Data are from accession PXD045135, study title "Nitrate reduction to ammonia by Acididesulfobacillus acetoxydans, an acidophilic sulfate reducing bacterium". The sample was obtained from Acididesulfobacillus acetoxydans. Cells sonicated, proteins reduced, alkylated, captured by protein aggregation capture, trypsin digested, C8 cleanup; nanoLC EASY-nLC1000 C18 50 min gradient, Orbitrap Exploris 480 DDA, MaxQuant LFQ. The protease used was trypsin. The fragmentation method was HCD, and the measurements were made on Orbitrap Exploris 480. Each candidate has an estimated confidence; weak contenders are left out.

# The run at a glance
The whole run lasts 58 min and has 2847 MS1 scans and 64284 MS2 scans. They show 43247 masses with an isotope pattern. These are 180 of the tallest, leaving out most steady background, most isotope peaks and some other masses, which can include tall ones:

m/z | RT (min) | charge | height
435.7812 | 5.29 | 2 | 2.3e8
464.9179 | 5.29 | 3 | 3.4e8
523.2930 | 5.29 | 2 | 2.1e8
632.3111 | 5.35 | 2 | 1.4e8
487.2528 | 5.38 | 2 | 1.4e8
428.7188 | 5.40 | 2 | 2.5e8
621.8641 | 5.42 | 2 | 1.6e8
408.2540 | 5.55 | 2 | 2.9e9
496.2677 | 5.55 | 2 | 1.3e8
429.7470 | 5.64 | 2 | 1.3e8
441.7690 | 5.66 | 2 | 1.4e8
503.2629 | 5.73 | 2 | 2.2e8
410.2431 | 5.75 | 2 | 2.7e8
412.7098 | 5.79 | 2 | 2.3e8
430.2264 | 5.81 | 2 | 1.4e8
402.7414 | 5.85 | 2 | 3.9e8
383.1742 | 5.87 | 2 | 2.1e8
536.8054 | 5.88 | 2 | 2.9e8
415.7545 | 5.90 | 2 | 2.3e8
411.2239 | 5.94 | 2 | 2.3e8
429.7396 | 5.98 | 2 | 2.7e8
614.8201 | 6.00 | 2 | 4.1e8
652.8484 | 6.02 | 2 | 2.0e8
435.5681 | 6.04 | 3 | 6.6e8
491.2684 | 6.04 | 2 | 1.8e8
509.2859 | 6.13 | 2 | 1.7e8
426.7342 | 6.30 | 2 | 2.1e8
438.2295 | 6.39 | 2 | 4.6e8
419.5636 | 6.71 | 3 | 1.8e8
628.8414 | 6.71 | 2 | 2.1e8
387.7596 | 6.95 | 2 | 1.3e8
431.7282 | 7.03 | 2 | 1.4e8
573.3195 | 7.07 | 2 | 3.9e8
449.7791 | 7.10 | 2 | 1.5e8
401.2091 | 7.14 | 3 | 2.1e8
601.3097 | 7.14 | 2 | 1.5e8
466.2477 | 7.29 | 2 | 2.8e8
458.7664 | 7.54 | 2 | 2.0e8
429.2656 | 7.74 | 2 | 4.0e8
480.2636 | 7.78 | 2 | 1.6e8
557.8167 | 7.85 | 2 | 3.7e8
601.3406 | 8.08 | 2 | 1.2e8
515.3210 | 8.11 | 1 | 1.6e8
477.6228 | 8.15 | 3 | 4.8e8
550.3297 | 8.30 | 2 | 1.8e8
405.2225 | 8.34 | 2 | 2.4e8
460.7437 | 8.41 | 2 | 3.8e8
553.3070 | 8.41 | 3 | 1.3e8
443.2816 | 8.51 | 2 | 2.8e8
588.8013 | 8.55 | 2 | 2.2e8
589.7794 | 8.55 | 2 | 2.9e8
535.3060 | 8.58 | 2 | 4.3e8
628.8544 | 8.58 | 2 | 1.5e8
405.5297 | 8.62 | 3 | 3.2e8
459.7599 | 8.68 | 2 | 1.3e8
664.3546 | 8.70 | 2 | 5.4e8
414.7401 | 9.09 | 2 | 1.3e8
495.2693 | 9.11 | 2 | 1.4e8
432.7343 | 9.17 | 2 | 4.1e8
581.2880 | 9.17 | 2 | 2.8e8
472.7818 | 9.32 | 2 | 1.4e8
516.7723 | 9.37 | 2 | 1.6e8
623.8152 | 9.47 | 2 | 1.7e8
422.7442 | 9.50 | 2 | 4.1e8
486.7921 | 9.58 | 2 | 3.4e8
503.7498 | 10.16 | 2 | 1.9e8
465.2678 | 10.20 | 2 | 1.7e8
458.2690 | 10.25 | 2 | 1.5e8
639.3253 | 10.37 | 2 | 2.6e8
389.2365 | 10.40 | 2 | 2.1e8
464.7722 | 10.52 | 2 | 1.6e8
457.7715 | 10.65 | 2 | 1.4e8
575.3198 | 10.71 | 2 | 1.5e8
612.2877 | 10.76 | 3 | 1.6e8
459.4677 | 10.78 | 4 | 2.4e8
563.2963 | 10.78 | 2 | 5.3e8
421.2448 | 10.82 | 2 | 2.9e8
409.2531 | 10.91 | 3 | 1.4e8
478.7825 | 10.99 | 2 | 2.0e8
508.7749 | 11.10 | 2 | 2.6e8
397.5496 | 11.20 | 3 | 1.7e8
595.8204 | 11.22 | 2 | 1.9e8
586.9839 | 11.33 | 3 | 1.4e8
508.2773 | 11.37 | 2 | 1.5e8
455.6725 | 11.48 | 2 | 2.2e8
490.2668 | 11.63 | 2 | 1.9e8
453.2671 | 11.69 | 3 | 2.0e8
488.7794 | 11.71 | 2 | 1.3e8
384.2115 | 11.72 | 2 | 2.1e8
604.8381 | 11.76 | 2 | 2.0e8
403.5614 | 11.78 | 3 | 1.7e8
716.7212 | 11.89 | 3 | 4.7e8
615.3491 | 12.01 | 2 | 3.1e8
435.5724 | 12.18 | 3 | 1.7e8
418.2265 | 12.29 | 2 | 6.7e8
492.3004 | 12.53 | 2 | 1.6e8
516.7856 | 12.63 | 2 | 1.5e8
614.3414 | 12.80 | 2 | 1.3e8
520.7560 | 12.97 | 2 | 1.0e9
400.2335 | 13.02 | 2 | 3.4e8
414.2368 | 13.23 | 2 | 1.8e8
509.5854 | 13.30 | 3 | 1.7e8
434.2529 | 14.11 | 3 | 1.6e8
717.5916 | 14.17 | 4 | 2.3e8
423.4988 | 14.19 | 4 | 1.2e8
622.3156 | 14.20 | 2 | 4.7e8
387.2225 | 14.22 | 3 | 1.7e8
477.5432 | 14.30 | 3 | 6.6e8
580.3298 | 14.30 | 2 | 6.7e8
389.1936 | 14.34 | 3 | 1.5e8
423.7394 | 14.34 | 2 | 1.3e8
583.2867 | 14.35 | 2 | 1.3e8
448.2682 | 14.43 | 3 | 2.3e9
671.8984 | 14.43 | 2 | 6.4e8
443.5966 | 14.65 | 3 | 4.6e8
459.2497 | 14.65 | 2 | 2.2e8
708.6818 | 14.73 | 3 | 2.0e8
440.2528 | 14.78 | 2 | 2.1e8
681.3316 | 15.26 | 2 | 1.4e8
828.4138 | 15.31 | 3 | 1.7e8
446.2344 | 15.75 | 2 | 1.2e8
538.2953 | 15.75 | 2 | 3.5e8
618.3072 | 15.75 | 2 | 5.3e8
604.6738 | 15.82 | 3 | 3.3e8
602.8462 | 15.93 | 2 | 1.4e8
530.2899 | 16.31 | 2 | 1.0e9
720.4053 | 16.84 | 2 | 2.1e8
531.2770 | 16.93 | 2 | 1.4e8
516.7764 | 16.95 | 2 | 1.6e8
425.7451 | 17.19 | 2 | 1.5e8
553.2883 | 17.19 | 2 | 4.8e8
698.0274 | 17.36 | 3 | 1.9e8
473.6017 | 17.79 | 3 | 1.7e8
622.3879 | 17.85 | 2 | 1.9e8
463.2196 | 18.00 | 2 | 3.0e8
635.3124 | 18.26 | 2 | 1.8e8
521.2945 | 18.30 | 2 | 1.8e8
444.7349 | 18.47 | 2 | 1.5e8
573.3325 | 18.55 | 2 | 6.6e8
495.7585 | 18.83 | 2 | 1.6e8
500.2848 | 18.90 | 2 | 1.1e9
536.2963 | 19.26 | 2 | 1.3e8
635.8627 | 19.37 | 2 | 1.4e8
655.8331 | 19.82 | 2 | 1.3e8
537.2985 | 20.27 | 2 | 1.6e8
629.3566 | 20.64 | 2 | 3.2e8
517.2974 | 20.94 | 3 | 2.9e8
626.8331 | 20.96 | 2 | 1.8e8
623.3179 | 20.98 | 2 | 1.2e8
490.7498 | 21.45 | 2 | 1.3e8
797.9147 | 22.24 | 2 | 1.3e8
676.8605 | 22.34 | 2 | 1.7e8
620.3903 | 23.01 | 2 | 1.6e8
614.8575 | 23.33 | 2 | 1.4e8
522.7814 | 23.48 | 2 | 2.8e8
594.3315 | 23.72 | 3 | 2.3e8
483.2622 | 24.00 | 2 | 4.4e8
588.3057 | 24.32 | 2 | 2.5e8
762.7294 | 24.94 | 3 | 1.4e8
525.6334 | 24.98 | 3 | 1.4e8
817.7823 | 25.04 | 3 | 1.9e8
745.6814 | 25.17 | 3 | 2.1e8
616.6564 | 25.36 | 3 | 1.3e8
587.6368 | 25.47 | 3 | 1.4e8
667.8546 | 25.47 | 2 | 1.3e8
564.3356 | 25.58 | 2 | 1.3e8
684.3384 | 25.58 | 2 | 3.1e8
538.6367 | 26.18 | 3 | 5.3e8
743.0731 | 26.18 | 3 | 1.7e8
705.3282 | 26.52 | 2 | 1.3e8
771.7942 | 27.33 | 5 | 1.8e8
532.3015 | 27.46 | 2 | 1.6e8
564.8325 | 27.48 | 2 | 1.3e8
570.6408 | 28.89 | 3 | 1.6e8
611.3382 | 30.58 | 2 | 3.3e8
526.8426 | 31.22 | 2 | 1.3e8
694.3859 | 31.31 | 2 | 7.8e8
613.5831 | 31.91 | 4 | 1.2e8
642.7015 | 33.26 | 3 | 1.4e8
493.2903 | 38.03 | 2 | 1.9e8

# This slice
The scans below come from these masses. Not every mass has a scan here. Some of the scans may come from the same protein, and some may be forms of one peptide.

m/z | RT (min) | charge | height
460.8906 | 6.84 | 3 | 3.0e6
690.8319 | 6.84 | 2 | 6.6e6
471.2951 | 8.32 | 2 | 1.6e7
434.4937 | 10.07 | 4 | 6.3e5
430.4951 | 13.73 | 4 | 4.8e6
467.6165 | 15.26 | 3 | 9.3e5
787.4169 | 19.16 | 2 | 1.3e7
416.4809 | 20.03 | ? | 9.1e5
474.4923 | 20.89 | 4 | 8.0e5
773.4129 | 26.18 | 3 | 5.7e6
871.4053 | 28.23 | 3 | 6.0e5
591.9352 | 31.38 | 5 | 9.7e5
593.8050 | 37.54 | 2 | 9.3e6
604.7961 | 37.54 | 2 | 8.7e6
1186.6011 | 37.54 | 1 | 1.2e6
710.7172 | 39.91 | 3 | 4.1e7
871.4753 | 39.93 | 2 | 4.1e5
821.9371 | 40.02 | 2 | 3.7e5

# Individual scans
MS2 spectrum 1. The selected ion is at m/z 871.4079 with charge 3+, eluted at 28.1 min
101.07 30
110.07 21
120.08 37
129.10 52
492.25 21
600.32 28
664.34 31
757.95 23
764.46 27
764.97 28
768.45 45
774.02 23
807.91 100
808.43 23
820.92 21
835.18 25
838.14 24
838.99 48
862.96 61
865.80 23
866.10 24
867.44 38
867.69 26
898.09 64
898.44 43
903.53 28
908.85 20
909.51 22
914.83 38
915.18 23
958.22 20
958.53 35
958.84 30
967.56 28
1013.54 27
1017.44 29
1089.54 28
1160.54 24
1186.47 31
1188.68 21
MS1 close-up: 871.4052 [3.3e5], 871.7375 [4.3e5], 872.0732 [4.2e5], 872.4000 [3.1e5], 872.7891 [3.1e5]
Rank 1: TKKEAEQNAAQQVLEHWGEEGDD
Confidence: low, 60%
From: Ribonuclease 3 (rnc, A0A8S0VY80), if the peptide is right
Fragment assignments: y10 at 1186.47, b12^2 at 664.34, b19^2 at 1089.54, imm(Q) at 101.07, imm(H) at 110.07

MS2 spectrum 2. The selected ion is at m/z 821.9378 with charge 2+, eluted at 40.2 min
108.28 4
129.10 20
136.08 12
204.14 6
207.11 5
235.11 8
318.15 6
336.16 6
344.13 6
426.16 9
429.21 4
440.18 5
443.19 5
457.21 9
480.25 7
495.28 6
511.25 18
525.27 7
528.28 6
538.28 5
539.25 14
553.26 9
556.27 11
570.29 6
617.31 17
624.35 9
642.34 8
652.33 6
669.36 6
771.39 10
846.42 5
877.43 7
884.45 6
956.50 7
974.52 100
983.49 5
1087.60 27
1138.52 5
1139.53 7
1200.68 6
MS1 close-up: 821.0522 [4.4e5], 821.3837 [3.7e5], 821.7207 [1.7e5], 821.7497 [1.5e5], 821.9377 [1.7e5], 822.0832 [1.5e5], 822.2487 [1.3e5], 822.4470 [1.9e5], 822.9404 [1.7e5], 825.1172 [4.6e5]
Rank 1: VGGDNLLPFLHFEGK
Confidence: fairly high, 90%
From: CO dehydrogenase/acetyl-CoA synthase delta subunit (DEACI_1301, A0A8S0Y3A1)
Fragment assignments: y2 at 204.14, y4 at 480.25, y5 at 617.31, y8 at 974.52, y9 at 1087.60, y10 at 1200.68, b5 at 443.19, b6 at 556.27, b7 at 669.36, y8-H2O at 956.50, b5-NH3 at 426.16, b6-NH3 at 539.25, b7-NH3 at 652.33, a2 at 129.10, a6 at 528.28, int. PFLH at 495.28, int. PFLHF at 642.34, int. PFLHFE at 771.39

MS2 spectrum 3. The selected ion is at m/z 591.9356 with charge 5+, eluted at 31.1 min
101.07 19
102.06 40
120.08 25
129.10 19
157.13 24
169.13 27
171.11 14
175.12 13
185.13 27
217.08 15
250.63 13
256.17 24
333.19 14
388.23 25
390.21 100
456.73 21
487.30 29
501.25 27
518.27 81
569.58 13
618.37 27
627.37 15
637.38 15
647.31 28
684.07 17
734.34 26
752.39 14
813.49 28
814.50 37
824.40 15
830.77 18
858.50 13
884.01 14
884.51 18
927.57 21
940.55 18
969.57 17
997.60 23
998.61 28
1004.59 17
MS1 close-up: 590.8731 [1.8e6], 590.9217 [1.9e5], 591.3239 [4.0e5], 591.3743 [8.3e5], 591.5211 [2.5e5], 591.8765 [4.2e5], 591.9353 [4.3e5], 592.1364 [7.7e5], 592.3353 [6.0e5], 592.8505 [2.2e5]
Rank 1: PVTLVKERFPSKVGEVILGATSEQGGTR
Confidence: fairly high, 90%
From: CO dehydrogenase/acetyl-CoA synthase delta subunit (DEACI_1301, A0A8S0Y3A1)
Fragment assignments: y1 at 175.12, y3 at 333.19, y4 at 390.21, y5 at 518.27, y6 at 647.31, y7 at 734.34, b16^2 at 884.01, b17^2 at 940.55, b17^3 at 627.37, b19^3 at 684.07, y5-NH3 at 501.25, y5-H2O^2 at 250.63, a2 at 169.13, int. LG at 171.11, int. SE at 217.08, imm(Q) at 101.07, imm(E) at 102.06, imm(F) at 120.08

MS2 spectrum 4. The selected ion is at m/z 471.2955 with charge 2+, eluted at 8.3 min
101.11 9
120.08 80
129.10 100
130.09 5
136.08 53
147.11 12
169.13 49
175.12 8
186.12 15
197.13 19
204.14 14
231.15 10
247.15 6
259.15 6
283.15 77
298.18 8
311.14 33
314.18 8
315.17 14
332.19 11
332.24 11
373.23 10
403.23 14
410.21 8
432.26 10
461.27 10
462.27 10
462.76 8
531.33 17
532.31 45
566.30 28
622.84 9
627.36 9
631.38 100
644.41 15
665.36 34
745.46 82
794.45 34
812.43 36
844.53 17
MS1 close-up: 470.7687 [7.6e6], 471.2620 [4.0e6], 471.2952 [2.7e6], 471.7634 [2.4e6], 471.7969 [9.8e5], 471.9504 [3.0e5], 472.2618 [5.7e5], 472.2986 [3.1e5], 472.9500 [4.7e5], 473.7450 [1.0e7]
Rank 1: PVTLVKER
Confidence: high, 99%
From: CO dehydrogenase/acetyl-CoA synthase delta subunit (DEACI_1301, A0A8S0Y3A1)
Fragment assignments: y1 at 175.12, y3 at 432.26, y4 at 531.33, y5 at 644.41, y6 at 745.46, y6^2 at 373.23, y7 at 844.53, b2 at 197.13, b3 at 298.18, a2 at 169.13, imm(K) at 101.11
Likely also present: KFVYAQGK [z=2] - y1 at 147.11, y2 at 204.14, y4 at 403.23, y5 at 566.30, y6 at 665.36, y7 at 812.43

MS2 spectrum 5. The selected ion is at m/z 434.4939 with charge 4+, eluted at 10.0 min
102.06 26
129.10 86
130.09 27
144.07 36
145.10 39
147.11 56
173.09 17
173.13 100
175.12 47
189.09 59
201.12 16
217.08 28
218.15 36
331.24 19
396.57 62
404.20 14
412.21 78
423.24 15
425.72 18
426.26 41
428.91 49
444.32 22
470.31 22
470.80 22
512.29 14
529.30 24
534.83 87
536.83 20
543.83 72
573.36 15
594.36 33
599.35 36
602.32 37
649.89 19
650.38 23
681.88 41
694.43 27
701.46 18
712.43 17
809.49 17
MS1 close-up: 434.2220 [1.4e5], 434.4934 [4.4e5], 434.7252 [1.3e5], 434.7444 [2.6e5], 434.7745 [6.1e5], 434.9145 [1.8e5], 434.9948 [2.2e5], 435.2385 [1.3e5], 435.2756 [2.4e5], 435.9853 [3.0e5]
Rank 1: SITAAAM[Oxidation]VHKHNVIAR
Confidence: low, 60%
From: CO dehydrogenase/acetyl-CoA synthase delta subunit (DEACI_1301, A0A8S0Y3A1), if the peptide is right
Fragment assignments: y1 at 175.12, y12^2 at 681.88, y14^3 at 512.29, b2 at 201.12, y10-NH3^2 at 602.32, a2 at 173.13

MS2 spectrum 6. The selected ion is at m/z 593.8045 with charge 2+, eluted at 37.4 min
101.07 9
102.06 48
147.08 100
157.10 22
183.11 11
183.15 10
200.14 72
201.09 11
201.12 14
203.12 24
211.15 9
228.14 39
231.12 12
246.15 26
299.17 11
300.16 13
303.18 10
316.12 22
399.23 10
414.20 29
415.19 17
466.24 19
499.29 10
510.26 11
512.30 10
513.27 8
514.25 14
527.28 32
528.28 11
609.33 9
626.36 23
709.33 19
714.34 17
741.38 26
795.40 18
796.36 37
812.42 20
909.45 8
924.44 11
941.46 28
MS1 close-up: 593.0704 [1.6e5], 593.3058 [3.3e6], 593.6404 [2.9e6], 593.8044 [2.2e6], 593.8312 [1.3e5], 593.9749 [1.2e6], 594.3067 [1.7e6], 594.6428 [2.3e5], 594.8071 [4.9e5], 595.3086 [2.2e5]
Rank 1: NIADLVDAEVGA
Confidence: high, 99%
From: CO dehydrogenase/acetyl-CoA synthase delta subunit (DEACI_1301, A0A8S0Y3A1)
Fragment assignments: y2 at 147.08, y3 at 246.15, b2 at 228.14, b3 at 299.17, b4 at 414.20, b5 at 527.28, b6 at 626.36, b7 at 741.38, b8 at 812.42, b9 at 941.46, b5-NH3 at 510.26, b6-NH3 at 609.33, b8-NH3 at 795.40, b9-NH3 at 924.44, a2 at 200.14, a5 at 499.29, int. VG at 157.10, int. AE at 201.09, int. IAD at 300.16, int. DAE at 316.12, int. ADLV at 399.23, int. VDAE at 415.19, imm(E) at 102.06
Likely also present: MVAPIVEELSNEYAGR [z=3] - b2 at 231.12, y3 at 303.18, y4 at 466.24, b5 at 512.30, y6 at 709.33, y7 at 796.36, y8 at 909.45

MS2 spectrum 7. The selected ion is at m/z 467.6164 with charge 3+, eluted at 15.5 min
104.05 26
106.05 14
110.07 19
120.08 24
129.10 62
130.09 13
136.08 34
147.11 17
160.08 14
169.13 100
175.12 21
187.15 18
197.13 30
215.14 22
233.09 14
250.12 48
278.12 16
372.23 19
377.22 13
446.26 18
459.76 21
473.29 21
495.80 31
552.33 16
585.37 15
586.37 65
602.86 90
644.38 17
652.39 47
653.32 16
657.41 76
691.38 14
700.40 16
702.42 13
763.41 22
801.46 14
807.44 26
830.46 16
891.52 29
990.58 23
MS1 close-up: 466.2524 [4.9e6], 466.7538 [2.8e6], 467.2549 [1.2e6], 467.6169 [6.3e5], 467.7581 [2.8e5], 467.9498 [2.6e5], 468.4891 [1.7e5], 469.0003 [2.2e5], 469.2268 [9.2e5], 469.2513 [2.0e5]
Relative to scan 4, this peptide measures about 459.25 Da heavier. The peaks in common include that scan's b2. Moved by the same mass, divided by the ion's charge: scan 4's y3 to 891.52 (y7 here), y4 to 990.58 (y8 here), y6^2 to 602.86 (y10^2 here).
Rank 1: PVTLVKERFPSK
Confidence: high, 99%
From: CO dehydrogenase/acetyl-CoA synthase delta subunit (DEACI_1301, A0A8S0Y3A1)
Fragment assignments: y1 at 147.11, y6 at 763.41, y7 at 891.52, y7^2 at 446.26, y8 at 990.58, y8^2 at 495.80, y9^2 at 552.33, y10^2 at 602.86, y11^2 at 652.39, b2 at 197.13, y1-H2O at 129.10, y1-NH3 at 130.09, a2 at 169.13, int. TL-CO at 187.15, int. TL at 215.14, imm(F) at 120.08

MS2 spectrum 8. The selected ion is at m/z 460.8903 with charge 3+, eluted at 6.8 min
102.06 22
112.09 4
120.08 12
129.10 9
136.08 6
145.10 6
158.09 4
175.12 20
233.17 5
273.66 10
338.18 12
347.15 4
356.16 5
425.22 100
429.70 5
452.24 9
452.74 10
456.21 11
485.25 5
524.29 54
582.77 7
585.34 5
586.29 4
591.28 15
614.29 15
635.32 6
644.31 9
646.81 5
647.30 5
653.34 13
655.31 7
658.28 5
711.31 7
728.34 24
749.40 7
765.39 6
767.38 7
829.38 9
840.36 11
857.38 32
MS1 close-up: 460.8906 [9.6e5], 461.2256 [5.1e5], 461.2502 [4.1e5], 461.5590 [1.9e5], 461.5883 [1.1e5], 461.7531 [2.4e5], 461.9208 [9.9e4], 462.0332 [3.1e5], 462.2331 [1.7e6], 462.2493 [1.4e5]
Rank 1: AQREENEVSYR
Confidence: high, 99%
From: Ribonuclease 3 (rnc, A0A8S0VY80)
Fragment assignments: y1 at 175.12, y2 at 338.18, y3 at 425.22, y4 at 524.29, y5 at 653.34, y6 at 767.38, y9^2 at 591.28, y10^2 at 655.31, b4 at 485.25, b5 at 614.29, b6 at 728.34, b7 at 857.38, y1-NH3 at 158.09, y5-H2O at 635.32, y9-NH3^2 at 582.77, y10-NH3^2 at 646.81, b6-NH3 at 711.31, b6-NH3^2 at 356.16, b7-NH3 at 840.36, a5 at 586.29, a7 at 829.38, imm(E) at 102.06, imm(R-NH3) at 112.09, imm(Y) at 136.08

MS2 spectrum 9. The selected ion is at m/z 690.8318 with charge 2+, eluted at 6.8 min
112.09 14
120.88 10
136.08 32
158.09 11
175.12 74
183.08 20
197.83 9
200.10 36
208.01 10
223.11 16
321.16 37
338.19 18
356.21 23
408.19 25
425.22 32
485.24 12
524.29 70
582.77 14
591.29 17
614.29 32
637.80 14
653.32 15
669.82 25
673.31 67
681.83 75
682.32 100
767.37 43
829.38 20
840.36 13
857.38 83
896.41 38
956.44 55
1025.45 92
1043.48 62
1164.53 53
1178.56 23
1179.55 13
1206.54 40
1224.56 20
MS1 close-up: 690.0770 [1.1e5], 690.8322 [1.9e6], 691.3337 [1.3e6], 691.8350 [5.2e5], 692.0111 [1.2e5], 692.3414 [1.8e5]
The same neutral mass as scan 8, at another charge and at about the same time. Shared peaks include that scan's b5, b7, y1, y3, y4, y5, y6 and y9^2.
Rank 1: AQREENEVSYR
Confidence: high, 99%
From: Ribonuclease 3 (rnc, A0A8S0VY80)
Fragment assignments: y1 at 175.12, y3 at 425.22, y4 at 524.29, y5 at 653.32, y6 at 767.37, y7 at 896.41, y8 at 1025.45, y9^2 at 591.29, b2 at 200.10, b3 at 356.21, b4 at 485.24, b5 at 614.29, b7 at 857.38, b8 at 956.44, b9 at 1043.48, b10 at 1206.54, y1-NH3 at 158.09, y2-NH3 at 321.16, y3-NH3 at 408.19, y9-NH3 at 1164.53, y9-NH3^2 at 582.77, b2-NH3 at 183.08, b3-H2O at 338.19, b7-NH3 at 840.36, a7 at 829.38, p-H2O^2 at 681.83, p-NH3^2 at 682.32, imm(R-NH3) at 112.09, imm(Y) at 136.08

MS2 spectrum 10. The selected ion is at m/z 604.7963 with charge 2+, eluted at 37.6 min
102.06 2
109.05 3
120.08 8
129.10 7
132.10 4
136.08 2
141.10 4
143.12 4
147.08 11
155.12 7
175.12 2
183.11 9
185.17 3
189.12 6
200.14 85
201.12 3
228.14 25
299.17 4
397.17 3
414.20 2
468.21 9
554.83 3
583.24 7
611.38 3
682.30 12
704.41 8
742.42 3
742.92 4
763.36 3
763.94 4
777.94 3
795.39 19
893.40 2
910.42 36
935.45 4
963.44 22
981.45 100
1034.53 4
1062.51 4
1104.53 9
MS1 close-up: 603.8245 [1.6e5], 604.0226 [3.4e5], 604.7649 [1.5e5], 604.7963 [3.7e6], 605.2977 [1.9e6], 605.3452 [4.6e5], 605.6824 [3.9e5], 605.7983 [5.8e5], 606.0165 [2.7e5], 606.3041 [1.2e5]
Compared with scan 6, this peptide measures about 21.98 Da heavier. The peaks in common include scan 6's b2, b3, b4 and y2. Shifted by that mass: scan 6's b9 to 963.44.
Rank 1: NIADLVDAEVGA + a sodium ion in place of a proton (+21.982 Da) (site open)
Confidence: fairly high, 90%
From: CO dehydrogenase/acetyl-CoA synthase delta subunit (DEACI_1301, A0A8S0Y3A1)
Fragment assignments: y2 at 147.08, y4 at 397.17, y5 at 468.21, y6 at 583.24, y7 at 682.30, y8 at 795.39, y9 at 910.42, y10 at 981.45, b2 at 228.14, b3 at 299.17, b4 at 414.20, b9 at 963.44, b10 at 1062.51, a2 at 200.14, a9 at 935.45

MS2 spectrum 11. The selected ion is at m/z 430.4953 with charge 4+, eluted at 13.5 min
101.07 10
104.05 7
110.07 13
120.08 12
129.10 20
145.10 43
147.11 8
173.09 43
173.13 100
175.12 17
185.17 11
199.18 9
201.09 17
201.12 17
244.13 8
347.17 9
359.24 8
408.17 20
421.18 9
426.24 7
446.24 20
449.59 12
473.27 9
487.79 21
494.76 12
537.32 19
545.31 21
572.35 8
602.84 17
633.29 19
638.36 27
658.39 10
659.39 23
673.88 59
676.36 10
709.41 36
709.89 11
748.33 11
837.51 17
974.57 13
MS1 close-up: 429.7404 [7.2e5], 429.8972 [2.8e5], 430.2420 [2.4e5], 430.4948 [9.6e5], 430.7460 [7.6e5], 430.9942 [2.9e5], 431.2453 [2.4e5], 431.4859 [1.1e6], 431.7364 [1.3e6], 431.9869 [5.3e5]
Rank 1: SITAAAMVHKHNVIAR
Confidence: high, 99%
From: CO dehydrogenase/acetyl-CoA synthase delta subunit (DEACI_1301, A0A8S0Y3A1)
Fragment assignments: y1 at 175.12, y3 at 359.24, y5 at 572.35, y6 at 709.41, y7 at 837.51, y8 at 974.57, y8^2 at 487.79, y9^2 at 537.32, y10^2 at 602.84, y11^2 at 638.36, y12^2 at 673.88, y12^3 at 449.59, y13^3 at 473.27, b2 at 201.12, a2 at 173.13, p-NH3^4 at 426.24, int. TA-CO at 145.10, int. TA at 173.09, int. TAA at 244.13, imm(M) at 104.05, imm(H) at 110.07

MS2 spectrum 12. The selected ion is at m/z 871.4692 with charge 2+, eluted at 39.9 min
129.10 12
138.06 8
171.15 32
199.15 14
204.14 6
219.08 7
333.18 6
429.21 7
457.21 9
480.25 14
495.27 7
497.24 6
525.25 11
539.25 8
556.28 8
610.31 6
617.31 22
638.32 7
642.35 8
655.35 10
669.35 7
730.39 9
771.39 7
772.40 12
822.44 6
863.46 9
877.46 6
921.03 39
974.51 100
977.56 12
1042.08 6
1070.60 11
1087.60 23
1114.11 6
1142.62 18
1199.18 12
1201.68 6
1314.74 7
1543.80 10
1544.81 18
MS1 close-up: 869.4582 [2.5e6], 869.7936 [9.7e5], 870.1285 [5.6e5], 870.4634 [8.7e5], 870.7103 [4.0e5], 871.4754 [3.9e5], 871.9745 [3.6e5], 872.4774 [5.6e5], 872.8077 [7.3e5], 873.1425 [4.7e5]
Against scan 2, this peptide measures about 99.06 Da heavier. Shared peaks include that scan's y2, y4, y5, y8 and y9. Moved by the same mass: scan 2's b6 to 655.35 (b7 here).
Rank 1: VVGGDNLLPFLHFEGK
Confidence: high, 99%
From: CO dehydrogenase/acetyl-CoA synthase delta subunit (DEACI_1301, A0A8S0Y3A1)
Fragment assignments: y2 at 204.14, y3 at 333.18, y4 at 480.25, y5 at 617.31, y6 at 730.39, y7 at 877.46, y8 at 974.51, y9 at 1087.60, y11 at 1314.74, y14 at 1543.80, y14^2 at 772.40, b2 at 199.15, b7 at 655.35, y1-H2O at 129.10, b7-NH3 at 638.32, a2 at 171.15, int. PFLH at 495.27, int. PFLHF at 642.35, int. PFLHFE at 771.39, y14 13C at 1544.81

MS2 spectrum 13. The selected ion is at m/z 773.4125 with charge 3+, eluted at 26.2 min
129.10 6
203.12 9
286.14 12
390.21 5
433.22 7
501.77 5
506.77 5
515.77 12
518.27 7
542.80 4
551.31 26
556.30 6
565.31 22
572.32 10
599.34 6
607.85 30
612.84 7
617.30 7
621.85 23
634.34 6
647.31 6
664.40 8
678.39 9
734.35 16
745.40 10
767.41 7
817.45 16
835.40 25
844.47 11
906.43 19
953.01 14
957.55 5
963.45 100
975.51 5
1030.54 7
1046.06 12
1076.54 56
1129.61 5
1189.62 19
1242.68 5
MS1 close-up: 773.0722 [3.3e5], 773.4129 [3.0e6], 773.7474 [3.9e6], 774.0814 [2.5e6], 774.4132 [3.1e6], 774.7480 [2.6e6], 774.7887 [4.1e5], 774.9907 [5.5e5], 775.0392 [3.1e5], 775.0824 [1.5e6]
Relative to scan 3, this peptide measures about 637.43 Da lighter. Shared peaks include that scan's y4, y5, y6 and y7. Moved by the same mass, divided by the ion's charge: scan 3's b16^2 to 565.31 (b10^2 here), b17^2 to 621.85 (b11^2 here).
Rank 1: ERFPSKVGEVILGATSEQGGTR
Confidence: high, 99%
From: CO dehydrogenase/acetyl-CoA synthase delta subunit (DEACI_1301, A0A8S0Y3A1)
Fragment assignments: y4 at 390.21, y5 at 518.27, y6 at 647.31, y7 at 734.35, y8 at 835.40, y9 at 906.43, y10 at 963.45, y11 at 1076.54, y12 at 1189.62, b3 at 433.22, b5 at 617.30, b6 at 745.40, b7 at 844.47, b9 at 1030.54, b9^2 at 515.77, b10 at 1129.61, b10^2 at 565.31, b11 at 1242.68, b11^2 at 621.85, b12^2 at 678.39, b9-H2O^2 at 506.77, b10-H2O^2 at 556.30, b11-H2O^2 at 612.84, p-H2O^3 at 767.41

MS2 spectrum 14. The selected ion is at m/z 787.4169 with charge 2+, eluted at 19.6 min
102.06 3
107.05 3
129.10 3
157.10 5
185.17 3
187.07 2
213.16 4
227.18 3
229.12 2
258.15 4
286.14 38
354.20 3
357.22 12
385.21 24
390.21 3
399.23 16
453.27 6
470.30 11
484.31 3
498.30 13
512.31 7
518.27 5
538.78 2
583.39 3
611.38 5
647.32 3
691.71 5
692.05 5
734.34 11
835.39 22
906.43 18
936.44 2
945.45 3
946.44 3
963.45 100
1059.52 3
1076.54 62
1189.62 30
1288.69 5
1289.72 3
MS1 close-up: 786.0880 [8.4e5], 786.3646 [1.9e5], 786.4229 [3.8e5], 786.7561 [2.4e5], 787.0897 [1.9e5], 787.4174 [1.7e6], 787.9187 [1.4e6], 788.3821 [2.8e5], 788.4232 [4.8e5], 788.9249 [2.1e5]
Against scan 13, this peptide measures about 744.40 Da lighter. The peaks in common include scan 13's y5, y6, y7, y8, y9, y10, y11 and y12. Shifted by that mass: that scan's b9 to 286.14 (b3 here), b10 to 385.21 (b4 here), b11 to 498.30 (b5 here).
Rank 1: VGEVILGATSEQGGTR
Confidence: high, 99%
From: CO dehydrogenase/acetyl-CoA synthase delta subunit (DEACI_1301, A0A8S0Y3A1)
Fragment assignments: y4 at 390.21, y5 at 518.27, y6 at 647.32, y7 at 734.34, y8 at 835.39, y9 at 906.43, y10 at 963.45, y11 at 1076.54, y11^2 at 538.78, y12 at 1189.62, y13 at 1288.69, b2 at 157.10, b3 at 286.14, b4 at 385.21, b5 at 498.30, b6 at 611.38, y10-H2O at 945.45, y10-NH3 at 946.44, y11-NH3 at 1059.52, a2 at 129.10, a3 at 258.15, a4 at 357.22, a5 at 470.30, a6 at 583.39, int. VI-CO at 185.17, int. GE at 187.07, int. VI at 213.16, int. IL at 227.18, int. EV at 229.12, int. GEVI at 399.23, imm(E) at 102.06

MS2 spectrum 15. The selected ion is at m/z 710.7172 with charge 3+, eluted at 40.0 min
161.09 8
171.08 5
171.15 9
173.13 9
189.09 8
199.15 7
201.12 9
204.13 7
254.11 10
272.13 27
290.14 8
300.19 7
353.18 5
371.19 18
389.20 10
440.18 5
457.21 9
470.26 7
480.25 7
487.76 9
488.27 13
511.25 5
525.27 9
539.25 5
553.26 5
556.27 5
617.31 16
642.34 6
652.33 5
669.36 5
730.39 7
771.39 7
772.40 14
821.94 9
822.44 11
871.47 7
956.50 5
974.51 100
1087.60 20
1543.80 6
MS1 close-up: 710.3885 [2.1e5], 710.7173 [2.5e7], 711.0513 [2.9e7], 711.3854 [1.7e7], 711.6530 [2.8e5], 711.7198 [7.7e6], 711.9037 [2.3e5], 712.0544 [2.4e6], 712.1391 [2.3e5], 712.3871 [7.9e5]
Compared with scan 12, this peptide measures about 388.21 Da heavier. The two peak together, so the shorter may have broken off the longer in the ion source. The peaks in common include scan 12's y2, y4, y5, y6, y8, y9, y14 and y14^2.
Rank 1: TSTVVVGGDNLLPFLHFEGK
Confidence: high, 99%
From: CO dehydrogenase/acetyl-CoA synthase delta subunit (DEACI_1301, A0A8S0Y3A1)
Fragment assignments: y2 at 204.13, y4 at 480.25, y5 at 617.31, y6 at 730.39, y8 at 974.51, y8^2 at 487.76, y9 at 1087.60, y14 at 1543.80, y14^2 at 772.40, y15^2 at 821.94, y16^2 at 871.47, b2 at 189.09, b3 at 290.14, b4 at 389.20, b5 at 488.27, y8-H2O at 956.50, b2-H2O at 171.08, b3-H2O at 272.13, b4-H2O at 371.19, b5-H2O at 470.26, a2 at 161.09, int. VV-CO at 171.15, int. TV-CO at 173.13, int. VV at 199.15, int. TV at 201.12, int. TVV at 300.19, int. PFLHF at 642.34, int. PFLHFE at 771.39, y15^2 13C at 822.44

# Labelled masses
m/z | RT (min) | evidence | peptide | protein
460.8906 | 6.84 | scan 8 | AQREENEVSYR | rnc
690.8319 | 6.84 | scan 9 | AQREENEVSYR | rnc
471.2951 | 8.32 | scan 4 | PVTLVKER | CO dehydrogenase/acetyl-CoA synthase delta subunit (A0A8S0Y3A1)
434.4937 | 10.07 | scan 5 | SITAAAM[Oxidation]VHKHNVIAR (uncertain) | CO dehydrogenase/acetyl-CoA synthase delta subunit (A0A8S0Y3A1), if the peptide is right
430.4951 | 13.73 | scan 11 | SITAAAMVHKHNVIAR | CO dehydrogenase/acetyl-CoA synthase delta subunit (A0A8S0Y3A1)
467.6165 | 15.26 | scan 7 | PVTLVKERFPSK | CO dehydrogenase/acetyl-CoA synthase delta subunit (A0A8S0Y3A1)
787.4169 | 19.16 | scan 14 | VGEVILGATSEQGGTR | CO dehydrogenase/acetyl-CoA synthase delta subunit (A0A8S0Y3A1)
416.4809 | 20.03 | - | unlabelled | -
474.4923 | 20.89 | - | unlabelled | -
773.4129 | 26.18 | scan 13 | ERFPSKVGEVILGATSEQGGTR | CO dehydrogenase/acetyl-CoA synthase delta subunit (A0A8S0Y3A1)
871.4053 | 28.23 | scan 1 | TKKEAEQNAAQQVLEHWGEEGDD (uncertain) | rnc, if the peptide is right
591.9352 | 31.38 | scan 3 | PVTLVKERFPSKVGEVILGATSEQGGTR | CO dehydrogenase/acetyl-CoA synthase delta subunit (A0A8S0Y3A1)
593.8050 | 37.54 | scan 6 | NIADLVDAEVGA | CO dehydrogenase/acetyl-CoA synthase delta subunit (A0A8S0Y3A1)
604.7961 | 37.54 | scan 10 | NIADLVDAEVGA + a sodium ion in place of a proton (+21.982 Da) (site open) | CO dehydrogenase/acetyl-CoA synthase delta subunit (A0A8S0Y3A1)
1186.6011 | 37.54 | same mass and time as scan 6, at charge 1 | NIADLVDAEVGA | CO dehydrogenase/acetyl-CoA synthase delta subunit (A0A8S0Y3A1)
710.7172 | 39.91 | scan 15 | TSTVVVGGDNLLPFLHFEGK | CO dehydrogenase/acetyl-CoA synthase delta subunit (A0A8S0Y3A1)
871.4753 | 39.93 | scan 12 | VVGGDNLLPFLHFEGK | CO dehydrogenase/acetyl-CoA synthase delta subunit (A0A8S0Y3A1)
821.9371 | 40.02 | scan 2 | VGGDNLLPFLHFEGK | CO dehydrogenase/acetyl-CoA synthase delta subunit (A0A8S0Y3A1)

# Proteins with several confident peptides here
- Scans 2, 3, 4, 6, 7, 10, 11, 12, 13, 14 and 15: 10 peptides of CO dehydrogenase/acetyl-CoA synthase delta subunit (DEACI_1301, A0A8S0Y3A1). These scans cover residues 2-49, 171-186 and 313-324 of its 324 residues. Scan 5 may belong here too.